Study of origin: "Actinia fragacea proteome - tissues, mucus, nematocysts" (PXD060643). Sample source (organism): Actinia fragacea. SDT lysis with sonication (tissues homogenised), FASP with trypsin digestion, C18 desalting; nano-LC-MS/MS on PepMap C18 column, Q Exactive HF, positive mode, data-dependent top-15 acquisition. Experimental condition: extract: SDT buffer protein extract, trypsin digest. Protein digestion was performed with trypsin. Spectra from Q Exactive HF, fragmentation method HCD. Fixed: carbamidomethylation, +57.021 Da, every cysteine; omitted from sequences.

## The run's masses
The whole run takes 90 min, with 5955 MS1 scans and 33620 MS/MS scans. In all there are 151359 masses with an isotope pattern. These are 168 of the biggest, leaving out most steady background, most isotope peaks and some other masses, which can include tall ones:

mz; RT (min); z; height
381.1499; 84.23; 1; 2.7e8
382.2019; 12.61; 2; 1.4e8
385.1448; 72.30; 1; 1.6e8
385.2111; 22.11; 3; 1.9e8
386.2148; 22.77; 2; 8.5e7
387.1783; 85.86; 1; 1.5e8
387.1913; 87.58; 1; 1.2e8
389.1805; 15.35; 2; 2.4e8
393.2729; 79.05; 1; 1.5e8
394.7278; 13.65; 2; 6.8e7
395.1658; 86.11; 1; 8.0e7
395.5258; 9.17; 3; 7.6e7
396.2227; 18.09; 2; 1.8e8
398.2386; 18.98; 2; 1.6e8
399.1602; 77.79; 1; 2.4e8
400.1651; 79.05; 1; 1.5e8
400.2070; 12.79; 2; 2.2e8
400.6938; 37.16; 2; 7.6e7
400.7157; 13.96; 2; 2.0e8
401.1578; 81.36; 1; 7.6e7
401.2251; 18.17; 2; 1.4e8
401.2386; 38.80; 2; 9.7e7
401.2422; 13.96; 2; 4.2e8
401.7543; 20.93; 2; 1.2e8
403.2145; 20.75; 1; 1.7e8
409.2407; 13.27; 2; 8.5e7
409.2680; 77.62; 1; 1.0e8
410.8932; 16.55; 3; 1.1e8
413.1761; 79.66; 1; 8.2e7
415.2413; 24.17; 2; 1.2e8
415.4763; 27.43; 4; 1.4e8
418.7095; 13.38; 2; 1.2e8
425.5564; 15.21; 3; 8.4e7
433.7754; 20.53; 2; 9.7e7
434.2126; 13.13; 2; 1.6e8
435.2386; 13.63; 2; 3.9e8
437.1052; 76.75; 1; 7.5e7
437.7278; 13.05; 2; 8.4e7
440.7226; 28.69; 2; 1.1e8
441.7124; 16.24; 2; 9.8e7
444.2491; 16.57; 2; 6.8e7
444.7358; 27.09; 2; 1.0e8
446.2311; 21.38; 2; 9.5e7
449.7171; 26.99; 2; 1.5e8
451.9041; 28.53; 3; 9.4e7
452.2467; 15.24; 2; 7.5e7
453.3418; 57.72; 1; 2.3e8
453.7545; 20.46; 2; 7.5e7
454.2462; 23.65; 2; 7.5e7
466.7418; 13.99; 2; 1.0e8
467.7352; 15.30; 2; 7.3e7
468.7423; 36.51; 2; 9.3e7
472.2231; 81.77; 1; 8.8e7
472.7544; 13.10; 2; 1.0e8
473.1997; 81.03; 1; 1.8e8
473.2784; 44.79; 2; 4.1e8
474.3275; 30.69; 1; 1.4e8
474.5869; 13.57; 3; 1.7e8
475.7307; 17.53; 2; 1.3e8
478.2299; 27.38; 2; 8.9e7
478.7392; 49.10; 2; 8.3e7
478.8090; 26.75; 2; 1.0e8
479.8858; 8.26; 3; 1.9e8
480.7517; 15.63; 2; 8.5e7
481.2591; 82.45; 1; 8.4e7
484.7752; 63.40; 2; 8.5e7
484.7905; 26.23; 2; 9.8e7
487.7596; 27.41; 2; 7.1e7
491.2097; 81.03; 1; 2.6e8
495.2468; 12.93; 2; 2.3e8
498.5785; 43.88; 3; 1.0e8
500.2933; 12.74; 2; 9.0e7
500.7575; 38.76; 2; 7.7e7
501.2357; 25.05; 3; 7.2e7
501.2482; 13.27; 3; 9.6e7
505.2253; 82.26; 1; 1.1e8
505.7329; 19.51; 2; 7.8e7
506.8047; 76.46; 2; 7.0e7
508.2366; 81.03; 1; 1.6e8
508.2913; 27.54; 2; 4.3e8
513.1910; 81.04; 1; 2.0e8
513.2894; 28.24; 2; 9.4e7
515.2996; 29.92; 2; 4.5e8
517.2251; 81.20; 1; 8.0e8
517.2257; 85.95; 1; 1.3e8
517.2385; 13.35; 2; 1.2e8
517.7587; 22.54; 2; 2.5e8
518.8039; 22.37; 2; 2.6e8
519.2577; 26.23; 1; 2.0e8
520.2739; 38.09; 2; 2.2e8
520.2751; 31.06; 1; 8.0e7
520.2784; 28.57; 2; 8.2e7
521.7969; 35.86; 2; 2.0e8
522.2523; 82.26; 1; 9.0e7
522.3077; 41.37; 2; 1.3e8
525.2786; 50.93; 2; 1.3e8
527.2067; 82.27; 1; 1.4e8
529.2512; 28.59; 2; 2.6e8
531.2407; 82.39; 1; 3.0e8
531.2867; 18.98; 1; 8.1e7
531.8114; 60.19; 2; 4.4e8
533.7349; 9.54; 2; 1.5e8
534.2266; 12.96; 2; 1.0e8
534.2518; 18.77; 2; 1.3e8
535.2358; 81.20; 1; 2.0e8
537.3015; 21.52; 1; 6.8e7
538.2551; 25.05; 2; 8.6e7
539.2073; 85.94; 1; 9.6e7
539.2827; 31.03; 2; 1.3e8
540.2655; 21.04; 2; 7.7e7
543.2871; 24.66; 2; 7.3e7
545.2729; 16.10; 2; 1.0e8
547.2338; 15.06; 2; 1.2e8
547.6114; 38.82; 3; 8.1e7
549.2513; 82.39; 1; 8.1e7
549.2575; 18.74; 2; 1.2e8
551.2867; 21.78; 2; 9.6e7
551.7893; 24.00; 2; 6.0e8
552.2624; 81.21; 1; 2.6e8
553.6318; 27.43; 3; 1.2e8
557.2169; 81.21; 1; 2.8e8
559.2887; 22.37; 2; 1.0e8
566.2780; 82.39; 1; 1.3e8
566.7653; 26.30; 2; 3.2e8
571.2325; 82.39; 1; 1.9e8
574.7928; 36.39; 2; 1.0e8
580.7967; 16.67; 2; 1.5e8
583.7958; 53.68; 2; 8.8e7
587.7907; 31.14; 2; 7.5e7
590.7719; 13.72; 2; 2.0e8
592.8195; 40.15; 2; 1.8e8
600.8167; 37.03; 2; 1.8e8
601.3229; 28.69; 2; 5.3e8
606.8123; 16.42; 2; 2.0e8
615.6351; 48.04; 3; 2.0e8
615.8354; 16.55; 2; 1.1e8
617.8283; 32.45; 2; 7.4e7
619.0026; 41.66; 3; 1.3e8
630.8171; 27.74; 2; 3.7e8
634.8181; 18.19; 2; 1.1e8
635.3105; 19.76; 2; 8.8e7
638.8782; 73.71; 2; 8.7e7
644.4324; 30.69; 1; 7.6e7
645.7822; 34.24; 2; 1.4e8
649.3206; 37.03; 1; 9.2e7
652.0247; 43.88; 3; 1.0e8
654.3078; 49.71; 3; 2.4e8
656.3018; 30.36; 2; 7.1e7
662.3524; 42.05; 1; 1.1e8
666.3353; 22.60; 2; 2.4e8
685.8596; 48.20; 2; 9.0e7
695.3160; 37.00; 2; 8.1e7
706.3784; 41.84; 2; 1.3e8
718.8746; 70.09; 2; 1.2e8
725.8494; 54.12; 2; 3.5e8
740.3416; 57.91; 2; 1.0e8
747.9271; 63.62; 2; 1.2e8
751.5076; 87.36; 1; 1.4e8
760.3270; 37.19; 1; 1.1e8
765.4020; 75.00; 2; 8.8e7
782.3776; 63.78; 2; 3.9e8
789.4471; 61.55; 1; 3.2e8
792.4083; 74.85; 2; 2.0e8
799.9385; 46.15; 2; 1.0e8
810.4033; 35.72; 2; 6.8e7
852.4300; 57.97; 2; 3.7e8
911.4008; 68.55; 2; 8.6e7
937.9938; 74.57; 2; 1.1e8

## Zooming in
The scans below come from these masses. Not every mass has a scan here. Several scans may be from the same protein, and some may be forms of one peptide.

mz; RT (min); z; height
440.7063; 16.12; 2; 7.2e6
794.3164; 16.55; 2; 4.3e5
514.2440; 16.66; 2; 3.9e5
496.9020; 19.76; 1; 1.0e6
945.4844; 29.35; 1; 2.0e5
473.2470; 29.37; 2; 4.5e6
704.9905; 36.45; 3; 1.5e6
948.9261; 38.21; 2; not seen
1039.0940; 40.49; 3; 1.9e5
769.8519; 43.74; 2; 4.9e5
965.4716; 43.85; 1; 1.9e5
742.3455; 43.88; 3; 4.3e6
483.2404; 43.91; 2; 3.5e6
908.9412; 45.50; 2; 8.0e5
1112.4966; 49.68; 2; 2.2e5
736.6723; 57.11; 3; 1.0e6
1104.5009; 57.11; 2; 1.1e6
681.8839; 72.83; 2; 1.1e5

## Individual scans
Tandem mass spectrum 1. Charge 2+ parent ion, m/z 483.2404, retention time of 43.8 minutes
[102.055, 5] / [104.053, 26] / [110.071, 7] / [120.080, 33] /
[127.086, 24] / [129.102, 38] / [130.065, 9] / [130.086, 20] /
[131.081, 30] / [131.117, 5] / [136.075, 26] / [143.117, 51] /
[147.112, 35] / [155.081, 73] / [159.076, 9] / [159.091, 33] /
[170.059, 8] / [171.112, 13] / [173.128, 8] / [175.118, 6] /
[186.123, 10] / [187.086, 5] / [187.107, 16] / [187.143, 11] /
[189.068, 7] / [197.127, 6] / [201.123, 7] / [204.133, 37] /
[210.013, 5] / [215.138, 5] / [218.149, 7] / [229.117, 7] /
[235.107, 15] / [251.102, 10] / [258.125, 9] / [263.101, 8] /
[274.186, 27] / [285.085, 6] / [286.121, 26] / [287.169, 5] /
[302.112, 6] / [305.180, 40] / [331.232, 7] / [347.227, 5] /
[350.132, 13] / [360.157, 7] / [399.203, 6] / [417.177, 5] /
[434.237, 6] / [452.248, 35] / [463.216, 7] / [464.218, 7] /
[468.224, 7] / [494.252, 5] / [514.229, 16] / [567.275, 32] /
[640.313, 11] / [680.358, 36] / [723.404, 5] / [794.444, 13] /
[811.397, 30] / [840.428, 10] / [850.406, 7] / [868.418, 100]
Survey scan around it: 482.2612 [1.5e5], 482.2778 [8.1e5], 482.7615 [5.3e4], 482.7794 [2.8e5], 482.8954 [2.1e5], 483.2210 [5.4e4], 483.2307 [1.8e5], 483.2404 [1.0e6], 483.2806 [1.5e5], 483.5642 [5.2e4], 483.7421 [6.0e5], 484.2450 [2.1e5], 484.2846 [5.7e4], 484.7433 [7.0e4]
Best match: PGMIDFTGK
ID confidence: 99%
Protein: Acyl-CoA-binding protein-like (LOC116298362, A0A6P8I5E6, Actinia tenebrosa)
What each peak is:
y1: 147.112
y2: 204.133
y3: 305.180
y4: 452.248
y5: 567.275
y6: 680.358
y7: 811.397
y8: 868.418
b2: 155.081
b3: 286.121
b4: 399.203
b5: 514.229
y1-H2O: 129.102
y1-NH3: 130.086
y2-H2O: 186.123
y2-NH3: 187.107
y3-H2O: 287.169
y4-H2O: 434.237
y8-H2O: 850.406
a2: 127.086
a3: 258.125
TG-CO internal: 131.081
TG internal: 159.076
GM internal: 189.068
ID-CO internal: 201.123
ID internal: 229.117
DF-CO internal: 235.107
DF internal: 263.101
MID internal: 360.157
GMID internal: 417.177
imm M: 104.053
imm F: 120.080

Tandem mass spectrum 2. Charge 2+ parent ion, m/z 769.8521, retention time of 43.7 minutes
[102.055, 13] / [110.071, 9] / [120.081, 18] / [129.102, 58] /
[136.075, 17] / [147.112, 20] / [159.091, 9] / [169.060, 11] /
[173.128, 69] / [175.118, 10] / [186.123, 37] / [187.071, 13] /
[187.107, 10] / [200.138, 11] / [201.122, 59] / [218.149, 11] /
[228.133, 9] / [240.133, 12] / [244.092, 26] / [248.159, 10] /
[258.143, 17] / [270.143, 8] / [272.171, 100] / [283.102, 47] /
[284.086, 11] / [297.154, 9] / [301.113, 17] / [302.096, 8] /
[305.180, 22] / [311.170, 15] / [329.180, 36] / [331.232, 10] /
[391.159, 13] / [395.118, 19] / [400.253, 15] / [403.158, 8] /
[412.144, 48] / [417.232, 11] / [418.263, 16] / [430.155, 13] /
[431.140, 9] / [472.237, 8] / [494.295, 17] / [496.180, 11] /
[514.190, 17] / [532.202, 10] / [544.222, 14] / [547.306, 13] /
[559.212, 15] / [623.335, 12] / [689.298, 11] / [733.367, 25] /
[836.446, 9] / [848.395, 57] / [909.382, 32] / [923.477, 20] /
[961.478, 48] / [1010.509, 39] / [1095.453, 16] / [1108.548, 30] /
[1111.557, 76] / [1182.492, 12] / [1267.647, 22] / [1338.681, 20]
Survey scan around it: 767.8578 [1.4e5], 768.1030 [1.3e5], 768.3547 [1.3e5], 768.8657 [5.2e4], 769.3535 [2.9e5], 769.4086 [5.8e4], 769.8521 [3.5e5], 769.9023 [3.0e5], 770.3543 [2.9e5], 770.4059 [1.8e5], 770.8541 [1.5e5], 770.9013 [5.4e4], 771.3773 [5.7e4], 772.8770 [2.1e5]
Best match: VGVTSWGYACADPR
ID confidence: 75%
Lower-ranked matches: VGTVSWGYACADPR (confidence 5%)
The order of two neighbouring residues is in doubt.
Protein: Chymotrypsin-like elastase family member 2A (LOC116287656, A0A6P8HBZ9, Actinia tenebrosa), if the peptide is right
What each peak is for the first candidate:
y1: 175.118
y2: 272.171
y6: 689.298
y8: 909.382
y9: 1095.453
y10: 1182.492
a2: 129.102
imm Y: 136.075
imm W: 159.091

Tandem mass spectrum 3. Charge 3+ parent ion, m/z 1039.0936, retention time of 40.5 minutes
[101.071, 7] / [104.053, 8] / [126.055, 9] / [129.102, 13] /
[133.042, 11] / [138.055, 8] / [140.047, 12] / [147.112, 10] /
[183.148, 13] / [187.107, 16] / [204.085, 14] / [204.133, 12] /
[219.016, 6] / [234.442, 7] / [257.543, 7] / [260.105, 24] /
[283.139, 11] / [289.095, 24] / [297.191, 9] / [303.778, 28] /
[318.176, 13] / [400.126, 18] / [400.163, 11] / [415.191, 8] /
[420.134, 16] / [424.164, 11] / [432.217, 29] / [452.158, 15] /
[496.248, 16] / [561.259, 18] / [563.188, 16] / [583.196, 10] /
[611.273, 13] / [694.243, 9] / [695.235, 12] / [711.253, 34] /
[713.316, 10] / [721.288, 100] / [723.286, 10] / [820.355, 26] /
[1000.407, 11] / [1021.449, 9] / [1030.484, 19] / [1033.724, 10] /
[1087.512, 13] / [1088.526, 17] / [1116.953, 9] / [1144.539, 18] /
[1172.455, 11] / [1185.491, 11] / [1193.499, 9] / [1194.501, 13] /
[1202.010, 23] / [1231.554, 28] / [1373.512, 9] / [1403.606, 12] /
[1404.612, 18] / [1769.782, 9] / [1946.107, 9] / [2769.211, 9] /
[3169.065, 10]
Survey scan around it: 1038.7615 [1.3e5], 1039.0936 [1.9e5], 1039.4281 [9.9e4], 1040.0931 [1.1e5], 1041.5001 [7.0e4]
Best match: MQCAGYPGQGGVDTCQGDSGGPLVCENNGK isolated at M+2
ID confidence: 95%
Protein: Chymotrypsin-like elastase family member 2A (LOC116287656, A0A6P8HBZ9, Actinia tenebrosa)
What each peak is:
y1: 147.112
y2: 204.133
y3: 318.176
y4: 432.217
y5: 561.259
y6: 721.288
y7: 820.355
y9: 1030.484
y10: 1087.512
y11: 1144.539
y12: 1231.554
y14: 1403.606
y24 2+: 1202.010
b2: 260.105
b3: 420.134
b6: 711.253
y1-H2O: 129.102
y2-NH3: 187.107
y4-NH3: 415.191
y24-NH3 2+: 1193.499
PGQ internal: 283.139
QC internal: 289.095
CAGY internal: 452.158
PGQGGV internal: 496.248
imm Q: 101.071
imm M: 104.053
imm C(cam): 133.042
y14 isotope: 1404.612

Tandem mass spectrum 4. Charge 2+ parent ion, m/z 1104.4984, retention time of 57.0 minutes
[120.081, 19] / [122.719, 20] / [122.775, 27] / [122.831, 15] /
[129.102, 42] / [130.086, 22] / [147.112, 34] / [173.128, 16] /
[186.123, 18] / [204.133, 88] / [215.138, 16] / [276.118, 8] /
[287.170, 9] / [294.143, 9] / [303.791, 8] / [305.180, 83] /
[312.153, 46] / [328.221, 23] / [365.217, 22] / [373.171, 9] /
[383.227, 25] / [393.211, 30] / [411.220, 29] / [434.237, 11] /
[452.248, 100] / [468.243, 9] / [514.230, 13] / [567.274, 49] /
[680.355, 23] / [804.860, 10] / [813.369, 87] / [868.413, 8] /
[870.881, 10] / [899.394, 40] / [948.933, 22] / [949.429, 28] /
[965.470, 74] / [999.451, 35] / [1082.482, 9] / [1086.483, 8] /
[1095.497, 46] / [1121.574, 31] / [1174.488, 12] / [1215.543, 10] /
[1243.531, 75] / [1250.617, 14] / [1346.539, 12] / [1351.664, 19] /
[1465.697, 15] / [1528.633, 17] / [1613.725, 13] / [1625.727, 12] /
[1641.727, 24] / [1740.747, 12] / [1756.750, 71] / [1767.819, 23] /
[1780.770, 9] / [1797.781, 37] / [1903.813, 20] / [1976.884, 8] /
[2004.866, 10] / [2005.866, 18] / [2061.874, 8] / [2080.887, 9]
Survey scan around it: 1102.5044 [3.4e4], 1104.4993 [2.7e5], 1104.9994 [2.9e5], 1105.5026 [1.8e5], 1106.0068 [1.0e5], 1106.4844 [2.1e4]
Against scan 1, the neutral mass is about 1242.52 Da heavier. Recurring here: that scan's y1, y2, y3, y4, y5, y6 and y8. Shifted by that mass: scan 1's b3 to 1528.633 (b14 here), b4 to 1641.727 (b15 here), b5 to 1756.750 (b16 here).
Best match: (-17.03)-QVTVGDCNTERPGMIDFTGK
ID confidence: 99%
Protein: Acyl-CoA-binding protein-like (LOC116298362, A0A6P8I5E6, Actinia tenebrosa)
What each peak is:
y1: 147.112
y2: 204.133
y3: 305.180
y4: 452.248
y5: 567.274
y6: 680.355
y8: 868.413
y9: 965.470
y10: 1121.574
y11: 1250.617
y12: 1351.664
y13: 1465.697
y14: 1625.727
y14 2+: 813.369
y15: 1740.747
y15 2+: 870.881
y16: 1797.781
y16 2+: 899.394
y17 2+: 948.933
y18 2+: 999.451
b3: 312.153
b4: 411.220
b5: 468.243
b11: 1243.531
b14: 1528.633
b15: 1641.727
b16: 1756.750
b17: 1903.813
b18: 2004.866
b19: 2061.874
y1-H2O: 129.102
y1-NH3: 130.086
y2-H2O: 186.123
y3-H2O: 287.170
y4-H2O: 434.237
y14-NH3 2+: 804.860
b3-H2O: 294.143
b4-H2O: 393.211
a4: 383.227
a11: 1215.543
a15: 1613.725
a18: 1976.884
parent-H2O 2+: 1095.497
TVGD internal: 373.171
PGMID internal: 514.230
imm F: 120.081
y17 2+ isotope: 949.429
b18 isotope: 2005.866

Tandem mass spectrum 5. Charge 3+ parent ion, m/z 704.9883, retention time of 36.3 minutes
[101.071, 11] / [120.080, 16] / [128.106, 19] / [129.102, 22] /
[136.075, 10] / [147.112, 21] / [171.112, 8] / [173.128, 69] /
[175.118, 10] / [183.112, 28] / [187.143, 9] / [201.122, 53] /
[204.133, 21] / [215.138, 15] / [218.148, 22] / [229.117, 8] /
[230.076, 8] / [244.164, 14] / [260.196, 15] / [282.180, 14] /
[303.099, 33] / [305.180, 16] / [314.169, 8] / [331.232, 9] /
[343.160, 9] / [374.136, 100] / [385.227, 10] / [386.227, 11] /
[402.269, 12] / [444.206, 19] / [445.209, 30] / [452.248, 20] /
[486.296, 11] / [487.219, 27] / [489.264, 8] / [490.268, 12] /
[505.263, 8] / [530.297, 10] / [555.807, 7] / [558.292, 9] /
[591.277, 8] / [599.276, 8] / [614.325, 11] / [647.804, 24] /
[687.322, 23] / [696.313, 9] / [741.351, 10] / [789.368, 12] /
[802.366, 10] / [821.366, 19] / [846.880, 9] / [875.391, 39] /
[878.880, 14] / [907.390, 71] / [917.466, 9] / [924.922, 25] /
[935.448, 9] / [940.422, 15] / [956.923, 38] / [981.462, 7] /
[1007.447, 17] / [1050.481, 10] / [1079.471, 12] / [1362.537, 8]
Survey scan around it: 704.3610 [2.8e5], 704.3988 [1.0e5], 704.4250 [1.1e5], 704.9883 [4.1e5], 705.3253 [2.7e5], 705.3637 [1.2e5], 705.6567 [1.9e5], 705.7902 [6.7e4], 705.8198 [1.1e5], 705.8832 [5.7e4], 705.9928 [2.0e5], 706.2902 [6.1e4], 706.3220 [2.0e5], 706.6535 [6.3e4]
Compared with scan 1, this peptide measures about 1147.48 Da heavier. Recurring here: that scan's y1, y2, y3 and y4.
Best match: VTVGDCNTERP(+15.99)GMIDFTGK
ID confidence: 65%
Lower-ranked matches: VTVGDCNTERPGM(+15.99)IDFTGK (confidence 35%)
The site of the modification is ambiguous.
Protein: Acyl-CoA-binding protein-like (LOC116298362, A0A6P8I5E6, Actinia tenebrosa)
What each peak is for the first candidate:
y1: 147.112
y2: 204.133
y3: 305.180
y4: 452.248
y9: 981.462
y13 2+: 741.351
y14 2+: 821.366
y15 2+: 878.880
y16 2+: 907.390
y17 2+: 956.923
y18 2+: 1007.447
b2: 201.122
y1-H2O: 129.102
b2-H2O: 183.112
b3-H2O: 282.180
a2: 173.128
imm F: 120.080

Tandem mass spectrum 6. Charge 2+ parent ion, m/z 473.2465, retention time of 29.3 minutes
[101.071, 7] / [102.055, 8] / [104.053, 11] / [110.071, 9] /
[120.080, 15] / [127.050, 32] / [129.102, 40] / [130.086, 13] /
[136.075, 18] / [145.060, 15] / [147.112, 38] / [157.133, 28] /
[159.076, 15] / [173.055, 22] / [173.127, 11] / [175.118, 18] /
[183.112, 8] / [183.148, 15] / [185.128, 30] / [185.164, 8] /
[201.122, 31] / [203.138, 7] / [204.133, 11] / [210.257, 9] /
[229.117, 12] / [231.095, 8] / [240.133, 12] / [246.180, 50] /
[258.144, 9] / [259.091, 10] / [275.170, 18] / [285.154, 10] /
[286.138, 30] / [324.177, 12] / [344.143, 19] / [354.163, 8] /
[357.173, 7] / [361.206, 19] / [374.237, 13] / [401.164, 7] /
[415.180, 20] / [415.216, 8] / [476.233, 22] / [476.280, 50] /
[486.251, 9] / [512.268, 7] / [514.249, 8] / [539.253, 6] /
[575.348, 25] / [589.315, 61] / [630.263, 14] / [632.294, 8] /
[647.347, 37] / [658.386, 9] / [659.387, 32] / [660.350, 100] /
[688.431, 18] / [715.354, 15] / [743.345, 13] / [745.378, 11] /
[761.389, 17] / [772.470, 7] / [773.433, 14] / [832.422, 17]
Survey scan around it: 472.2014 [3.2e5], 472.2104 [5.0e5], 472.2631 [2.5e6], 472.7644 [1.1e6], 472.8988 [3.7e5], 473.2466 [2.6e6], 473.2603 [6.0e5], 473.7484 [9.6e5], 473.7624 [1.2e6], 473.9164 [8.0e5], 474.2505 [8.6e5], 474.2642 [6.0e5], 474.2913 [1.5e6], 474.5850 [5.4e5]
Best match: GDIAIDDVK
ID confidence: 95%
Protein: Chymotrypsin-like elastase family member 2A (LOC116287656, A0A6P8HBZ9, Actinia tenebrosa)
What each peak is:
y1: 147.112
y2: 246.180
y3: 361.206
y4: 476.233
y5: 589.315
y6: 660.350
y7: 773.433
b2: 173.055
b3: 286.138
b4: 357.173
y1-H2O: 129.102
y1-NH3: 130.086
a2: 145.060
a3: 258.144
IDD internal: 344.143
AIDD internal: 415.180

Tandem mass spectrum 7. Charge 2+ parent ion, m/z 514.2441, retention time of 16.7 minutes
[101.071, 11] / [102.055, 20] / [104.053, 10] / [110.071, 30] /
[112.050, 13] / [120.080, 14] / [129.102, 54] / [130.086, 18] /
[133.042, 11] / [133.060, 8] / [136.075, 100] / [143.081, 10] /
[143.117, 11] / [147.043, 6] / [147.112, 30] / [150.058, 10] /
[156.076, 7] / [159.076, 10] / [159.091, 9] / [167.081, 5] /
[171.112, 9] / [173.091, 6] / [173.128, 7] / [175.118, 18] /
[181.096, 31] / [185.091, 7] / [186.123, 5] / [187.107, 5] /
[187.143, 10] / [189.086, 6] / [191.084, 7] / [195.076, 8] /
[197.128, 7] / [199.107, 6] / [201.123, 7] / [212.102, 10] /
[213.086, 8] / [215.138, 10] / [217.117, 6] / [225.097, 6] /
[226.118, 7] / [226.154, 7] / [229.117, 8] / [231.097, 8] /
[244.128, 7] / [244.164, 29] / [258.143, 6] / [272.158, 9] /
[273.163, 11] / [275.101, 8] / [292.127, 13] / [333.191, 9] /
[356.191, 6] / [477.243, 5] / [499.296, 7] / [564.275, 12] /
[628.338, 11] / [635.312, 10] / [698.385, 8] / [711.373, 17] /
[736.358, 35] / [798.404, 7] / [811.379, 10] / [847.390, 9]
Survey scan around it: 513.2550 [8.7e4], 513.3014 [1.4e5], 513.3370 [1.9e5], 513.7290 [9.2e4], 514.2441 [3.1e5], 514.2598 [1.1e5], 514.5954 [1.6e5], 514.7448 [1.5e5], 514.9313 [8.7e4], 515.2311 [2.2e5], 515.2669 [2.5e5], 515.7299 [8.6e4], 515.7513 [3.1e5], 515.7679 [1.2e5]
Best match: YQTASGSWK
ID confidence: 99%
Protein: Chymotrypsin-like elastase family member 2A (LOC116287656, A0A6P8HBZ9, Actinia tenebrosa)
What each peak is:
y1: 147.112
y2: 333.191
y4: 477.243
y5: 564.275
y6: 635.312
y7: 736.358
b2: 292.127
y1-H2O: 129.102
y1-NH3: 130.086
y8-NH3: 847.390
b2-NH3: 275.101
imm Q: 101.071
imm Y: 136.075
imm W: 159.091

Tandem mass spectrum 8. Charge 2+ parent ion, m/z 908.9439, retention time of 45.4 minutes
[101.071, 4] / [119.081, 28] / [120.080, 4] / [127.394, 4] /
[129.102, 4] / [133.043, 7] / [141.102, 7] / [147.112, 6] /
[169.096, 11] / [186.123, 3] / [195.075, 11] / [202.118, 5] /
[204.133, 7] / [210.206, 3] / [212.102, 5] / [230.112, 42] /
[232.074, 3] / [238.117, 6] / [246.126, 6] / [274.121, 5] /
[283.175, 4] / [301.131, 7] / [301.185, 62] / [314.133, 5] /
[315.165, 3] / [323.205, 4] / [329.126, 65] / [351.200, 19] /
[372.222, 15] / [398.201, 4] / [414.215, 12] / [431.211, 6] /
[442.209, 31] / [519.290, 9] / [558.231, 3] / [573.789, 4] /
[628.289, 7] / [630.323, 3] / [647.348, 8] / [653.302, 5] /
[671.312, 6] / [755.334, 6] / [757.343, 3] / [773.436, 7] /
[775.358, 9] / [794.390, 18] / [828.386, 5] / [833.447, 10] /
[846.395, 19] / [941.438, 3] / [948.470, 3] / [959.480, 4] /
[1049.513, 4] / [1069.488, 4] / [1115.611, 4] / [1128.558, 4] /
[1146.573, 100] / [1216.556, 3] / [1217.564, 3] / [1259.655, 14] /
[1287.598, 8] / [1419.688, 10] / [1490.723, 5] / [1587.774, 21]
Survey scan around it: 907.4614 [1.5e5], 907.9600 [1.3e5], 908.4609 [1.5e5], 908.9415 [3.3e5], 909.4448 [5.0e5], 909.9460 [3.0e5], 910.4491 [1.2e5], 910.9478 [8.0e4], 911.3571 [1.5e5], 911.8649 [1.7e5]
Best match: TQPACLPTDSVQFAPGK
ID confidence: 99%
Protein: Chymotrypsin-like elastase family member 2A (LOC116287656, A0A6P8HBZ9, Actinia tenebrosa)
What each peak is:
y1: 147.112
y2: 204.133
y3: 301.185
y4: 372.222
y5: 519.290
y6: 647.348
y8: 833.447
y9: 948.470
y10: 1049.513
y11: 1146.573
y11 2+: 573.789
y12: 1259.655
y13: 1419.688
y14: 1490.723
y15: 1587.774
y15 2+: 794.390
b2: 230.112
b4: 398.201
b5: 558.231
b6: 671.312
y1-H2O: 129.102
y2-H2O: 186.123
y3-H2O: 283.175
y11-H2O: 1128.558
b2-H2O: 212.102
b6-H2O: 653.302
a2: 202.118
PA-CO internal: 141.102
PA internal: 169.096
AC internal: 232.074
CL-CO internal: 246.126
CL internal: 274.121
PTD internal: 314.133
SVQ internal: 315.165
PAC internal: 329.126
PACL internal: 442.209
PTDSVQ internal: 628.289
imm Q: 101.071
imm F: 120.080
imm C(cam): 133.043

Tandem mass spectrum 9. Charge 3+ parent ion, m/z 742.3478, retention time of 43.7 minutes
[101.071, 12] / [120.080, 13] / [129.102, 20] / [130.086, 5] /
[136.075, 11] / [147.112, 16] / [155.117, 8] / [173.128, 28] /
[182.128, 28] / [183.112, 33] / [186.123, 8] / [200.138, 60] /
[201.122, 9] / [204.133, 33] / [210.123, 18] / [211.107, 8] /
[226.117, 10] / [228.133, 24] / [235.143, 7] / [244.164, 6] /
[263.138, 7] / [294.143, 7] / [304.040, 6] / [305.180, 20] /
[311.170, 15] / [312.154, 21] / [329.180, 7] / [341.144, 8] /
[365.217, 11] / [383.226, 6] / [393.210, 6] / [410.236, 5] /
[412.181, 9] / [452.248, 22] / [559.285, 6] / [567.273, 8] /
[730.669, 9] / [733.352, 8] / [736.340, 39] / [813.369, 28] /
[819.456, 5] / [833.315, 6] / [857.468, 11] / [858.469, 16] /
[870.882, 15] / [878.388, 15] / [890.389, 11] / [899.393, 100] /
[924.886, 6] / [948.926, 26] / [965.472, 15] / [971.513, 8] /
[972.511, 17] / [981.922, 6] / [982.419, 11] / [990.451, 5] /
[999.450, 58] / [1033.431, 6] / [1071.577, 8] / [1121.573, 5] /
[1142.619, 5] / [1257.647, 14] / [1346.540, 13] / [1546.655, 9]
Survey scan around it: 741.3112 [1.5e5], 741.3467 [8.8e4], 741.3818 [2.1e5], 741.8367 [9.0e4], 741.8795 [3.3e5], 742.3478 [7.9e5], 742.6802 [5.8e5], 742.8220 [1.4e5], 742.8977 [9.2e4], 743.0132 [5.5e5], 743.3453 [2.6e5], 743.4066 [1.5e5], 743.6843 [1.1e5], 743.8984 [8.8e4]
Against scan 4, the neutral mass is about 17.04 Da heavier. Recurring here: scan 4's y5, y9, y10, y14 2+, y15 2+, y16 2+, y17 2+ and y18 2+.
Best match: QVTVGDCNTERPGMIDFTGK
ID confidence: 99%
Protein: Acyl-CoA-binding protein-like (LOC116298362, A0A6P8I5E6, Actinia tenebrosa)
What each peak is:
y1: 147.112
y2: 204.133
y3: 305.180
y4: 452.248
y5: 567.273
y9: 965.472
y10: 1121.573
y13 2+: 733.352
y14 2+: 813.369
y15 2+: 870.882
y16 2+: 899.393
y17 2+: 948.926
y18 2+: 999.450
b2: 228.133
b3: 329.180
y1-H2O: 129.102
y1-NH3: 130.086
y2-H2O: 186.123
y16-H2O 2+: 890.389
y18-H2O 2+: 990.451
b2-H2O: 210.123
b2-NH3: 211.107
b3-H2O: 311.170
b3-NH3: 312.154
b4-H2O: 410.236
b16-H2O 2+: 878.388
a1: 101.071
a2: 200.138
parent-H2O 3+: 736.340
VT-CO internal: 173.128
VT-H2O internal: 183.112
VT internal: 201.122
imm F: 120.080

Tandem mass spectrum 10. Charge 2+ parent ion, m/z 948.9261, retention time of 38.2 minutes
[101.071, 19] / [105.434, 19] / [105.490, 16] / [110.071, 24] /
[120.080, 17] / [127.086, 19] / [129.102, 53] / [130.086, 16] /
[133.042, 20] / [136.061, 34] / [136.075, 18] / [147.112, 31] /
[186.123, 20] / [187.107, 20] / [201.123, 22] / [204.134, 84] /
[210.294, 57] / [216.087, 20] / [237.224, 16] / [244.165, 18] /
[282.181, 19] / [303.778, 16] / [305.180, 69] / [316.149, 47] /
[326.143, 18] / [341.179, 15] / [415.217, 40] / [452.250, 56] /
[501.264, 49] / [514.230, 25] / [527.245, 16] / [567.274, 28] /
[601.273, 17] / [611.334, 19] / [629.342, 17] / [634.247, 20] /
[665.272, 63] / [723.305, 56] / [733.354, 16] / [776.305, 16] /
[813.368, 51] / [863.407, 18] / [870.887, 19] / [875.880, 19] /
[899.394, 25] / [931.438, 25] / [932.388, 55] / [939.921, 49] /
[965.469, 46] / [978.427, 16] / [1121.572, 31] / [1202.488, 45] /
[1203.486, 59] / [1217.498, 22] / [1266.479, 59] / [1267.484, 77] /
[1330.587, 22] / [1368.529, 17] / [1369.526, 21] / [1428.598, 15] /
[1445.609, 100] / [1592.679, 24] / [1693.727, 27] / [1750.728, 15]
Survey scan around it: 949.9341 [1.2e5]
Against scan 9, the neutral mass is about 328.18 Da lighter. The peaks in common include that scan's y4, y5, y9, y10, y13 2+, y14 2+, y15 2+ and y16 2+.
Best match: VGDCNTERPGMIDFTGK
ID confidence: 99%
Protein: Acyl-CoA-binding protein-like (LOC116298362, A0A6P8I5E6, Actinia tenebrosa)
What each peak is:
y1: 147.112
y2: 204.134
y3: 305.180
y4: 452.250
y5: 567.274
y9: 965.469
y10: 1121.572
y13 2+: 733.354
y14 2+: 813.368
y15 2+: 870.887
y16 2+: 899.394
b8: 932.388
b11: 1217.498
b12: 1330.587
b13: 1445.609
b13 2+: 723.305
b14: 1592.679
b15: 1693.727
b16: 1750.728
b16 2+: 875.880
y1-NH3: 130.086
y2-H2O: 186.123
y2-NH3: 187.107
b13-NH3: 1428.598
a2: 129.102
parent-H2O 2+: 939.921
PGMID internal: 514.230
imm F: 120.080
imm C(cam): 133.042

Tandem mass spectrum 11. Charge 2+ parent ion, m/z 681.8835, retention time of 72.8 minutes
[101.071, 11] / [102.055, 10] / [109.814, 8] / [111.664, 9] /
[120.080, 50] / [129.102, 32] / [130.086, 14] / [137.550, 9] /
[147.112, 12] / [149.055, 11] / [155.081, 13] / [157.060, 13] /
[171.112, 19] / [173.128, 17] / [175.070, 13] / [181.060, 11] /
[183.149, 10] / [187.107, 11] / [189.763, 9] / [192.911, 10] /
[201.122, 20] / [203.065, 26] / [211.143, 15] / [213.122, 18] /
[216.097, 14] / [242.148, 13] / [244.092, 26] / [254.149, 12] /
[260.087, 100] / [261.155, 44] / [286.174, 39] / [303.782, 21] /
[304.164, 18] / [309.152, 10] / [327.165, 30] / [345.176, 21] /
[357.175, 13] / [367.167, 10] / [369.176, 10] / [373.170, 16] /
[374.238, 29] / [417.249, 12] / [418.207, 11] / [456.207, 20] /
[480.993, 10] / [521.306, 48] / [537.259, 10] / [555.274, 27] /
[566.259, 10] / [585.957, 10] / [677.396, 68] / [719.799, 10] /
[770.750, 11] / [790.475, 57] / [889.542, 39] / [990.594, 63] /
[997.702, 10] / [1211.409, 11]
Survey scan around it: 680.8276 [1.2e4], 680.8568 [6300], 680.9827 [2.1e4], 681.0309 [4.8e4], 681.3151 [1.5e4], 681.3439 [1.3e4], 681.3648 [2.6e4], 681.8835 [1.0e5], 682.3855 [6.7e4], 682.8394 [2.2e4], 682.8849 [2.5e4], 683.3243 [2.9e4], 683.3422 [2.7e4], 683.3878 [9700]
Best match: SDGLTVIGVFLNK
ID confidence: 99%
Protein: Carbonic anhydrase (LOC116306277, A0A6P8IXM9, Actinia tenebrosa)
What each peak is:
y1: 147.112
y2: 261.155
y3: 374.238
y4: 521.306
y6: 677.396
y7: 790.475
y8: 889.542
y9: 990.594
b2: 203.065
b3: 260.087
b4: 373.170
y1-H2O: 129.102
y1-NH3: 130.086
b5-H2O: 456.207
b6-H2O: 555.274
a2: 175.070
a4: 345.176
GL internal: 171.112
TV-CO internal: 173.128
TV internal: 201.122
GVF internal: 304.164
IGVF internal: 417.249
imm F: 120.080

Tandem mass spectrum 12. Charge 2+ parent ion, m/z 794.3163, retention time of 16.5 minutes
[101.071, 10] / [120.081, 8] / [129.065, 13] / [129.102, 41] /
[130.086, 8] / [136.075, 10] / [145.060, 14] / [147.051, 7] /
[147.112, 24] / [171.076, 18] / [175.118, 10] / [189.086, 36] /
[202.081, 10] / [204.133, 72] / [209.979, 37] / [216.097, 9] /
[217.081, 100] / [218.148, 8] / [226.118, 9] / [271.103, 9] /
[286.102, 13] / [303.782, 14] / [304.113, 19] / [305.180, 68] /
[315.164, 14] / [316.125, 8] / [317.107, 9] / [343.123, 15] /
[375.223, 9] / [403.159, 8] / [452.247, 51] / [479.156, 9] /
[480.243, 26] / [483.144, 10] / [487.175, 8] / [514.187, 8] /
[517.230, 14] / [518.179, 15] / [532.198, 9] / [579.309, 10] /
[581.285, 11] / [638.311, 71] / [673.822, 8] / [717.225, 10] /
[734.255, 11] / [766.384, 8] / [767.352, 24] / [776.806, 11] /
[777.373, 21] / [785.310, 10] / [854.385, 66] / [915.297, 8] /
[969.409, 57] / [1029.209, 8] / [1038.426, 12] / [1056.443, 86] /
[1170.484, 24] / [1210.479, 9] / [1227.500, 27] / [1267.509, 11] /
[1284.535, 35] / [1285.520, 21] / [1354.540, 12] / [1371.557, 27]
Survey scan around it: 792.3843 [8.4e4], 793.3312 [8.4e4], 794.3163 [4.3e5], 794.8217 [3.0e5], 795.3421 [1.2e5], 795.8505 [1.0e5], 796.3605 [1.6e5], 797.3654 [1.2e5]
Best match: no confident match

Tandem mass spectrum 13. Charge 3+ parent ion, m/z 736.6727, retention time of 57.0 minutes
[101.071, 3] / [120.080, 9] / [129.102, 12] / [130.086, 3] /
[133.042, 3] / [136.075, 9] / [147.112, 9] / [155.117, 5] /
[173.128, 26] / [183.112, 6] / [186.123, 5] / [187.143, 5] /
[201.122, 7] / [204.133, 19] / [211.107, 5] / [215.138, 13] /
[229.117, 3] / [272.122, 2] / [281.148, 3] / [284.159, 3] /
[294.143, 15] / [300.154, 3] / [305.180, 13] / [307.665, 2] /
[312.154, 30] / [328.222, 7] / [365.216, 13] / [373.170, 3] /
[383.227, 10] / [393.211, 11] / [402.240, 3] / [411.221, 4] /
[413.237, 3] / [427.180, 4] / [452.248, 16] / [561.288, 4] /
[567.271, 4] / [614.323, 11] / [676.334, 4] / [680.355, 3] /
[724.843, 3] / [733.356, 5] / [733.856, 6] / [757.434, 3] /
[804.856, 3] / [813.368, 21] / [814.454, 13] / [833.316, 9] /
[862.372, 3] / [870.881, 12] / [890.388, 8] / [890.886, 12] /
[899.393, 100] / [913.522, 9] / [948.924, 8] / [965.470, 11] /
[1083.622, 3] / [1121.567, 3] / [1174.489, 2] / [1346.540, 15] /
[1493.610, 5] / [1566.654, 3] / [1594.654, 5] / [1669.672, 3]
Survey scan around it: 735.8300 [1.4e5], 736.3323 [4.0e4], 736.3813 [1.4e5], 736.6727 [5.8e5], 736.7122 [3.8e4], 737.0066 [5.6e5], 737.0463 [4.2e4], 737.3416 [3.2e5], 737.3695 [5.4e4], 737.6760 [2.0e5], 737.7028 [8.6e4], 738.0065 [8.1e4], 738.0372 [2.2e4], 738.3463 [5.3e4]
Same neutral mass as scan 4, in a different charge state and at about the same time. Recurring here: that scan's y5, y6, y9, y10, y14 2+, y15 2+, y16 2+ and y17 2+.
Best match: (-17.03)-QVTVGDCNTERPGMIDFTGK
ID confidence: 99%
Protein: Acyl-CoA-binding protein-like (LOC116298362, A0A6P8I5E6, Actinia tenebrosa)
What each peak is:
y1: 147.112
y2: 204.133
y3: 305.180
y4: 452.248
y5: 567.271
y6: 680.355
y9: 965.470
y10: 1121.567
y10 2+: 561.288
y12 2+: 676.334
y13 2+: 733.356
y14 2+: 813.368
y15 2+: 870.881
y16 2+: 899.393
y17 2+: 948.924
b2: 211.107
b3: 312.154
b4: 411.221
y1-H2O: 129.102
y1-NH3: 130.086
y2-H2O: 186.123
y13-NH3 2+: 724.843
y14-NH3 2+: 804.856
y15-NH3 2+: 862.372
y16-H2O 2+: 890.388
y16-NH3 2+: 890.886
b3-H2O: 294.143
b4-H2O: 393.211
a2: 183.112
a3: 284.159
a4: 383.227
VT-CO internal: 173.128
VT internal: 201.122
ID internal: 229.117
VGD internal: 272.122
TVGD internal: 373.170
imm Q: 101.071
imm F: 120.080
imm C(cam): 133.042
y13 2+ isotope: 733.856

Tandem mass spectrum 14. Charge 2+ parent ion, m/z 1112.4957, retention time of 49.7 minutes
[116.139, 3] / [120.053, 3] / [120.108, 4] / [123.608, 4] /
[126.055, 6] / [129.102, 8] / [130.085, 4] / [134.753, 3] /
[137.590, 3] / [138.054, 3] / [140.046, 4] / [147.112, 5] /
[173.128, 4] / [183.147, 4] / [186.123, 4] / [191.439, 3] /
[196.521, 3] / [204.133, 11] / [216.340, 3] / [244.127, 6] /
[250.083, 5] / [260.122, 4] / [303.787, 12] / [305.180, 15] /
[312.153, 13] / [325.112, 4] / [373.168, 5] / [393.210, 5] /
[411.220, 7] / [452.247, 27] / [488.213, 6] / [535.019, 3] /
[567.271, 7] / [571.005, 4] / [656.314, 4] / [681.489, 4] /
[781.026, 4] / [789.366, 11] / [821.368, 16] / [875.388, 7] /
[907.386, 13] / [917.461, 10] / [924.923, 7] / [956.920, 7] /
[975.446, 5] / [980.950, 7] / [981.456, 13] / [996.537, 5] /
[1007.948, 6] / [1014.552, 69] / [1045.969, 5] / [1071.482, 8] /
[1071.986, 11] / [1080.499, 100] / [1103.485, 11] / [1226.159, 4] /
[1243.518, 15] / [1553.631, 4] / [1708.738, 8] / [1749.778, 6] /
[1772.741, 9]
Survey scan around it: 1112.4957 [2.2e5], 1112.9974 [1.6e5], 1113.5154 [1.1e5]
Best match: Q(-17.03)VTVGDCNTERP(+15.99)GMIDFTGK
ID confidence: 25%
Lower-ranked matches: Q(-17.03)VTVGDCNTERPGM(+15.99)IDFTGK (confidence 15%)
The site of the modification is ambiguous.
Protein: Acyl-CoA-binding protein-like (LOC116298362, A0A6P8I5E6, Actinia tenebrosa), if the peptide is right
What each peak is for the first candidate:
y1: 147.112
y2: 204.133
y3: 305.180
y4: 452.247
y5: 567.271
y9: 981.456
y14 2+: 821.368
y16 2+: 907.386
y17 2+: 956.920
b3: 312.153
b4: 411.220
b11: 1243.518
b16: 1772.741
y1-H2O: 129.102
y1-NH3: 130.085
y2-H2O: 186.123
b4-H2O: 393.210
parent-H2O 2+: 1103.485
TVGD internal: 373.168

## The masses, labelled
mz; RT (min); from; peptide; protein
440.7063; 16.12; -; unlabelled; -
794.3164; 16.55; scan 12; unlabelled; -
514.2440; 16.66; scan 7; YQTASGSWK; Chymotrypsin-like elastase family member 2A (A0A6P8HBZ9)
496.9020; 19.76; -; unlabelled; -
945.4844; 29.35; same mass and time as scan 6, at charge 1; GDIAIDDVK; Chymotrypsin-like elastase family member 2A (A0A6P8HBZ9)
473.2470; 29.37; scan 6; GDIAIDDVK; Chymotrypsin-like elastase family member 2A (A0A6P8HBZ9)
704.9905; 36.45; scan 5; VTVGDCNTERP(+15.99)GMIDFTGK (site uncertain); Acyl-CoA-binding protein-like (A0A6P8I5E6)
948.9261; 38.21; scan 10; VGDCNTERPGMIDFTGK; Acyl-CoA-binding protein-like (A0A6P8I5E6)
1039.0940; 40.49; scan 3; MQCAGYPGQGGVDTCQGDSGGPLVCENNGK isolated at M+2; Chymotrypsin-like elastase family member 2A (A0A6P8HBZ9)
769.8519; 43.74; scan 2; VGVTSWGYACADPR (uncertain); Chymotrypsin-like elastase family member 2A (A0A6P8HBZ9), if the peptide is right
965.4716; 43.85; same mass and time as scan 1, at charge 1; PGMIDFTGK; Acyl-CoA-binding protein-like (A0A6P8I5E6)
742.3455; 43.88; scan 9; QVTVGDCNTERPGMIDFTGK; Acyl-CoA-binding protein-like (A0A6P8I5E6)
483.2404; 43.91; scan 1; PGMIDFTGK; Acyl-CoA-binding protein-like (A0A6P8I5E6)
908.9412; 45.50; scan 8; TQPACLPTDSVQFAPGK; Chymotrypsin-like elastase family member 2A (A0A6P8HBZ9)
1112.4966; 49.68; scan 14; Q(-17.03)VTVGDCNTERP(+15.99)GMIDFTGK (only a guess); Acyl-CoA-binding protein-like (A0A6P8I5E6), if the peptide is right
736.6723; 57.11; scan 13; (-17.03)-QVTVGDCNTERPGMIDFTGK; Acyl-CoA-binding protein-like (A0A6P8I5E6)
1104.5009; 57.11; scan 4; (-17.03)-QVTVGDCNTERPGMIDFTGK; Acyl-CoA-binding protein-like (A0A6P8I5E6)
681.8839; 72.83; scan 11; SDGLTVIGVFLNK; Carbonic anhydrase (A0A6P8IXM9)

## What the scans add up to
- Scans 1, 4, 5, 9, 10 and 13: 4 peptides of Acyl-CoA-binding protein-like (LOC116298362, A0A6P8I5E6, Actinia tenebrosa). These scans cover residues 33-52 of its 87 residues. Scan 14 may belong here too.
- Scans 3, 6, 7 and 8: 4 peptides of Chymotrypsin-like elastase family member 2A (LOC116287656, A0A6P8HBZ9, Actinia tenebrosa). These scans cover residues 170-178, 240-248, 335-351 and 399-428 of its 470 residues. Scan 2 may belong here too.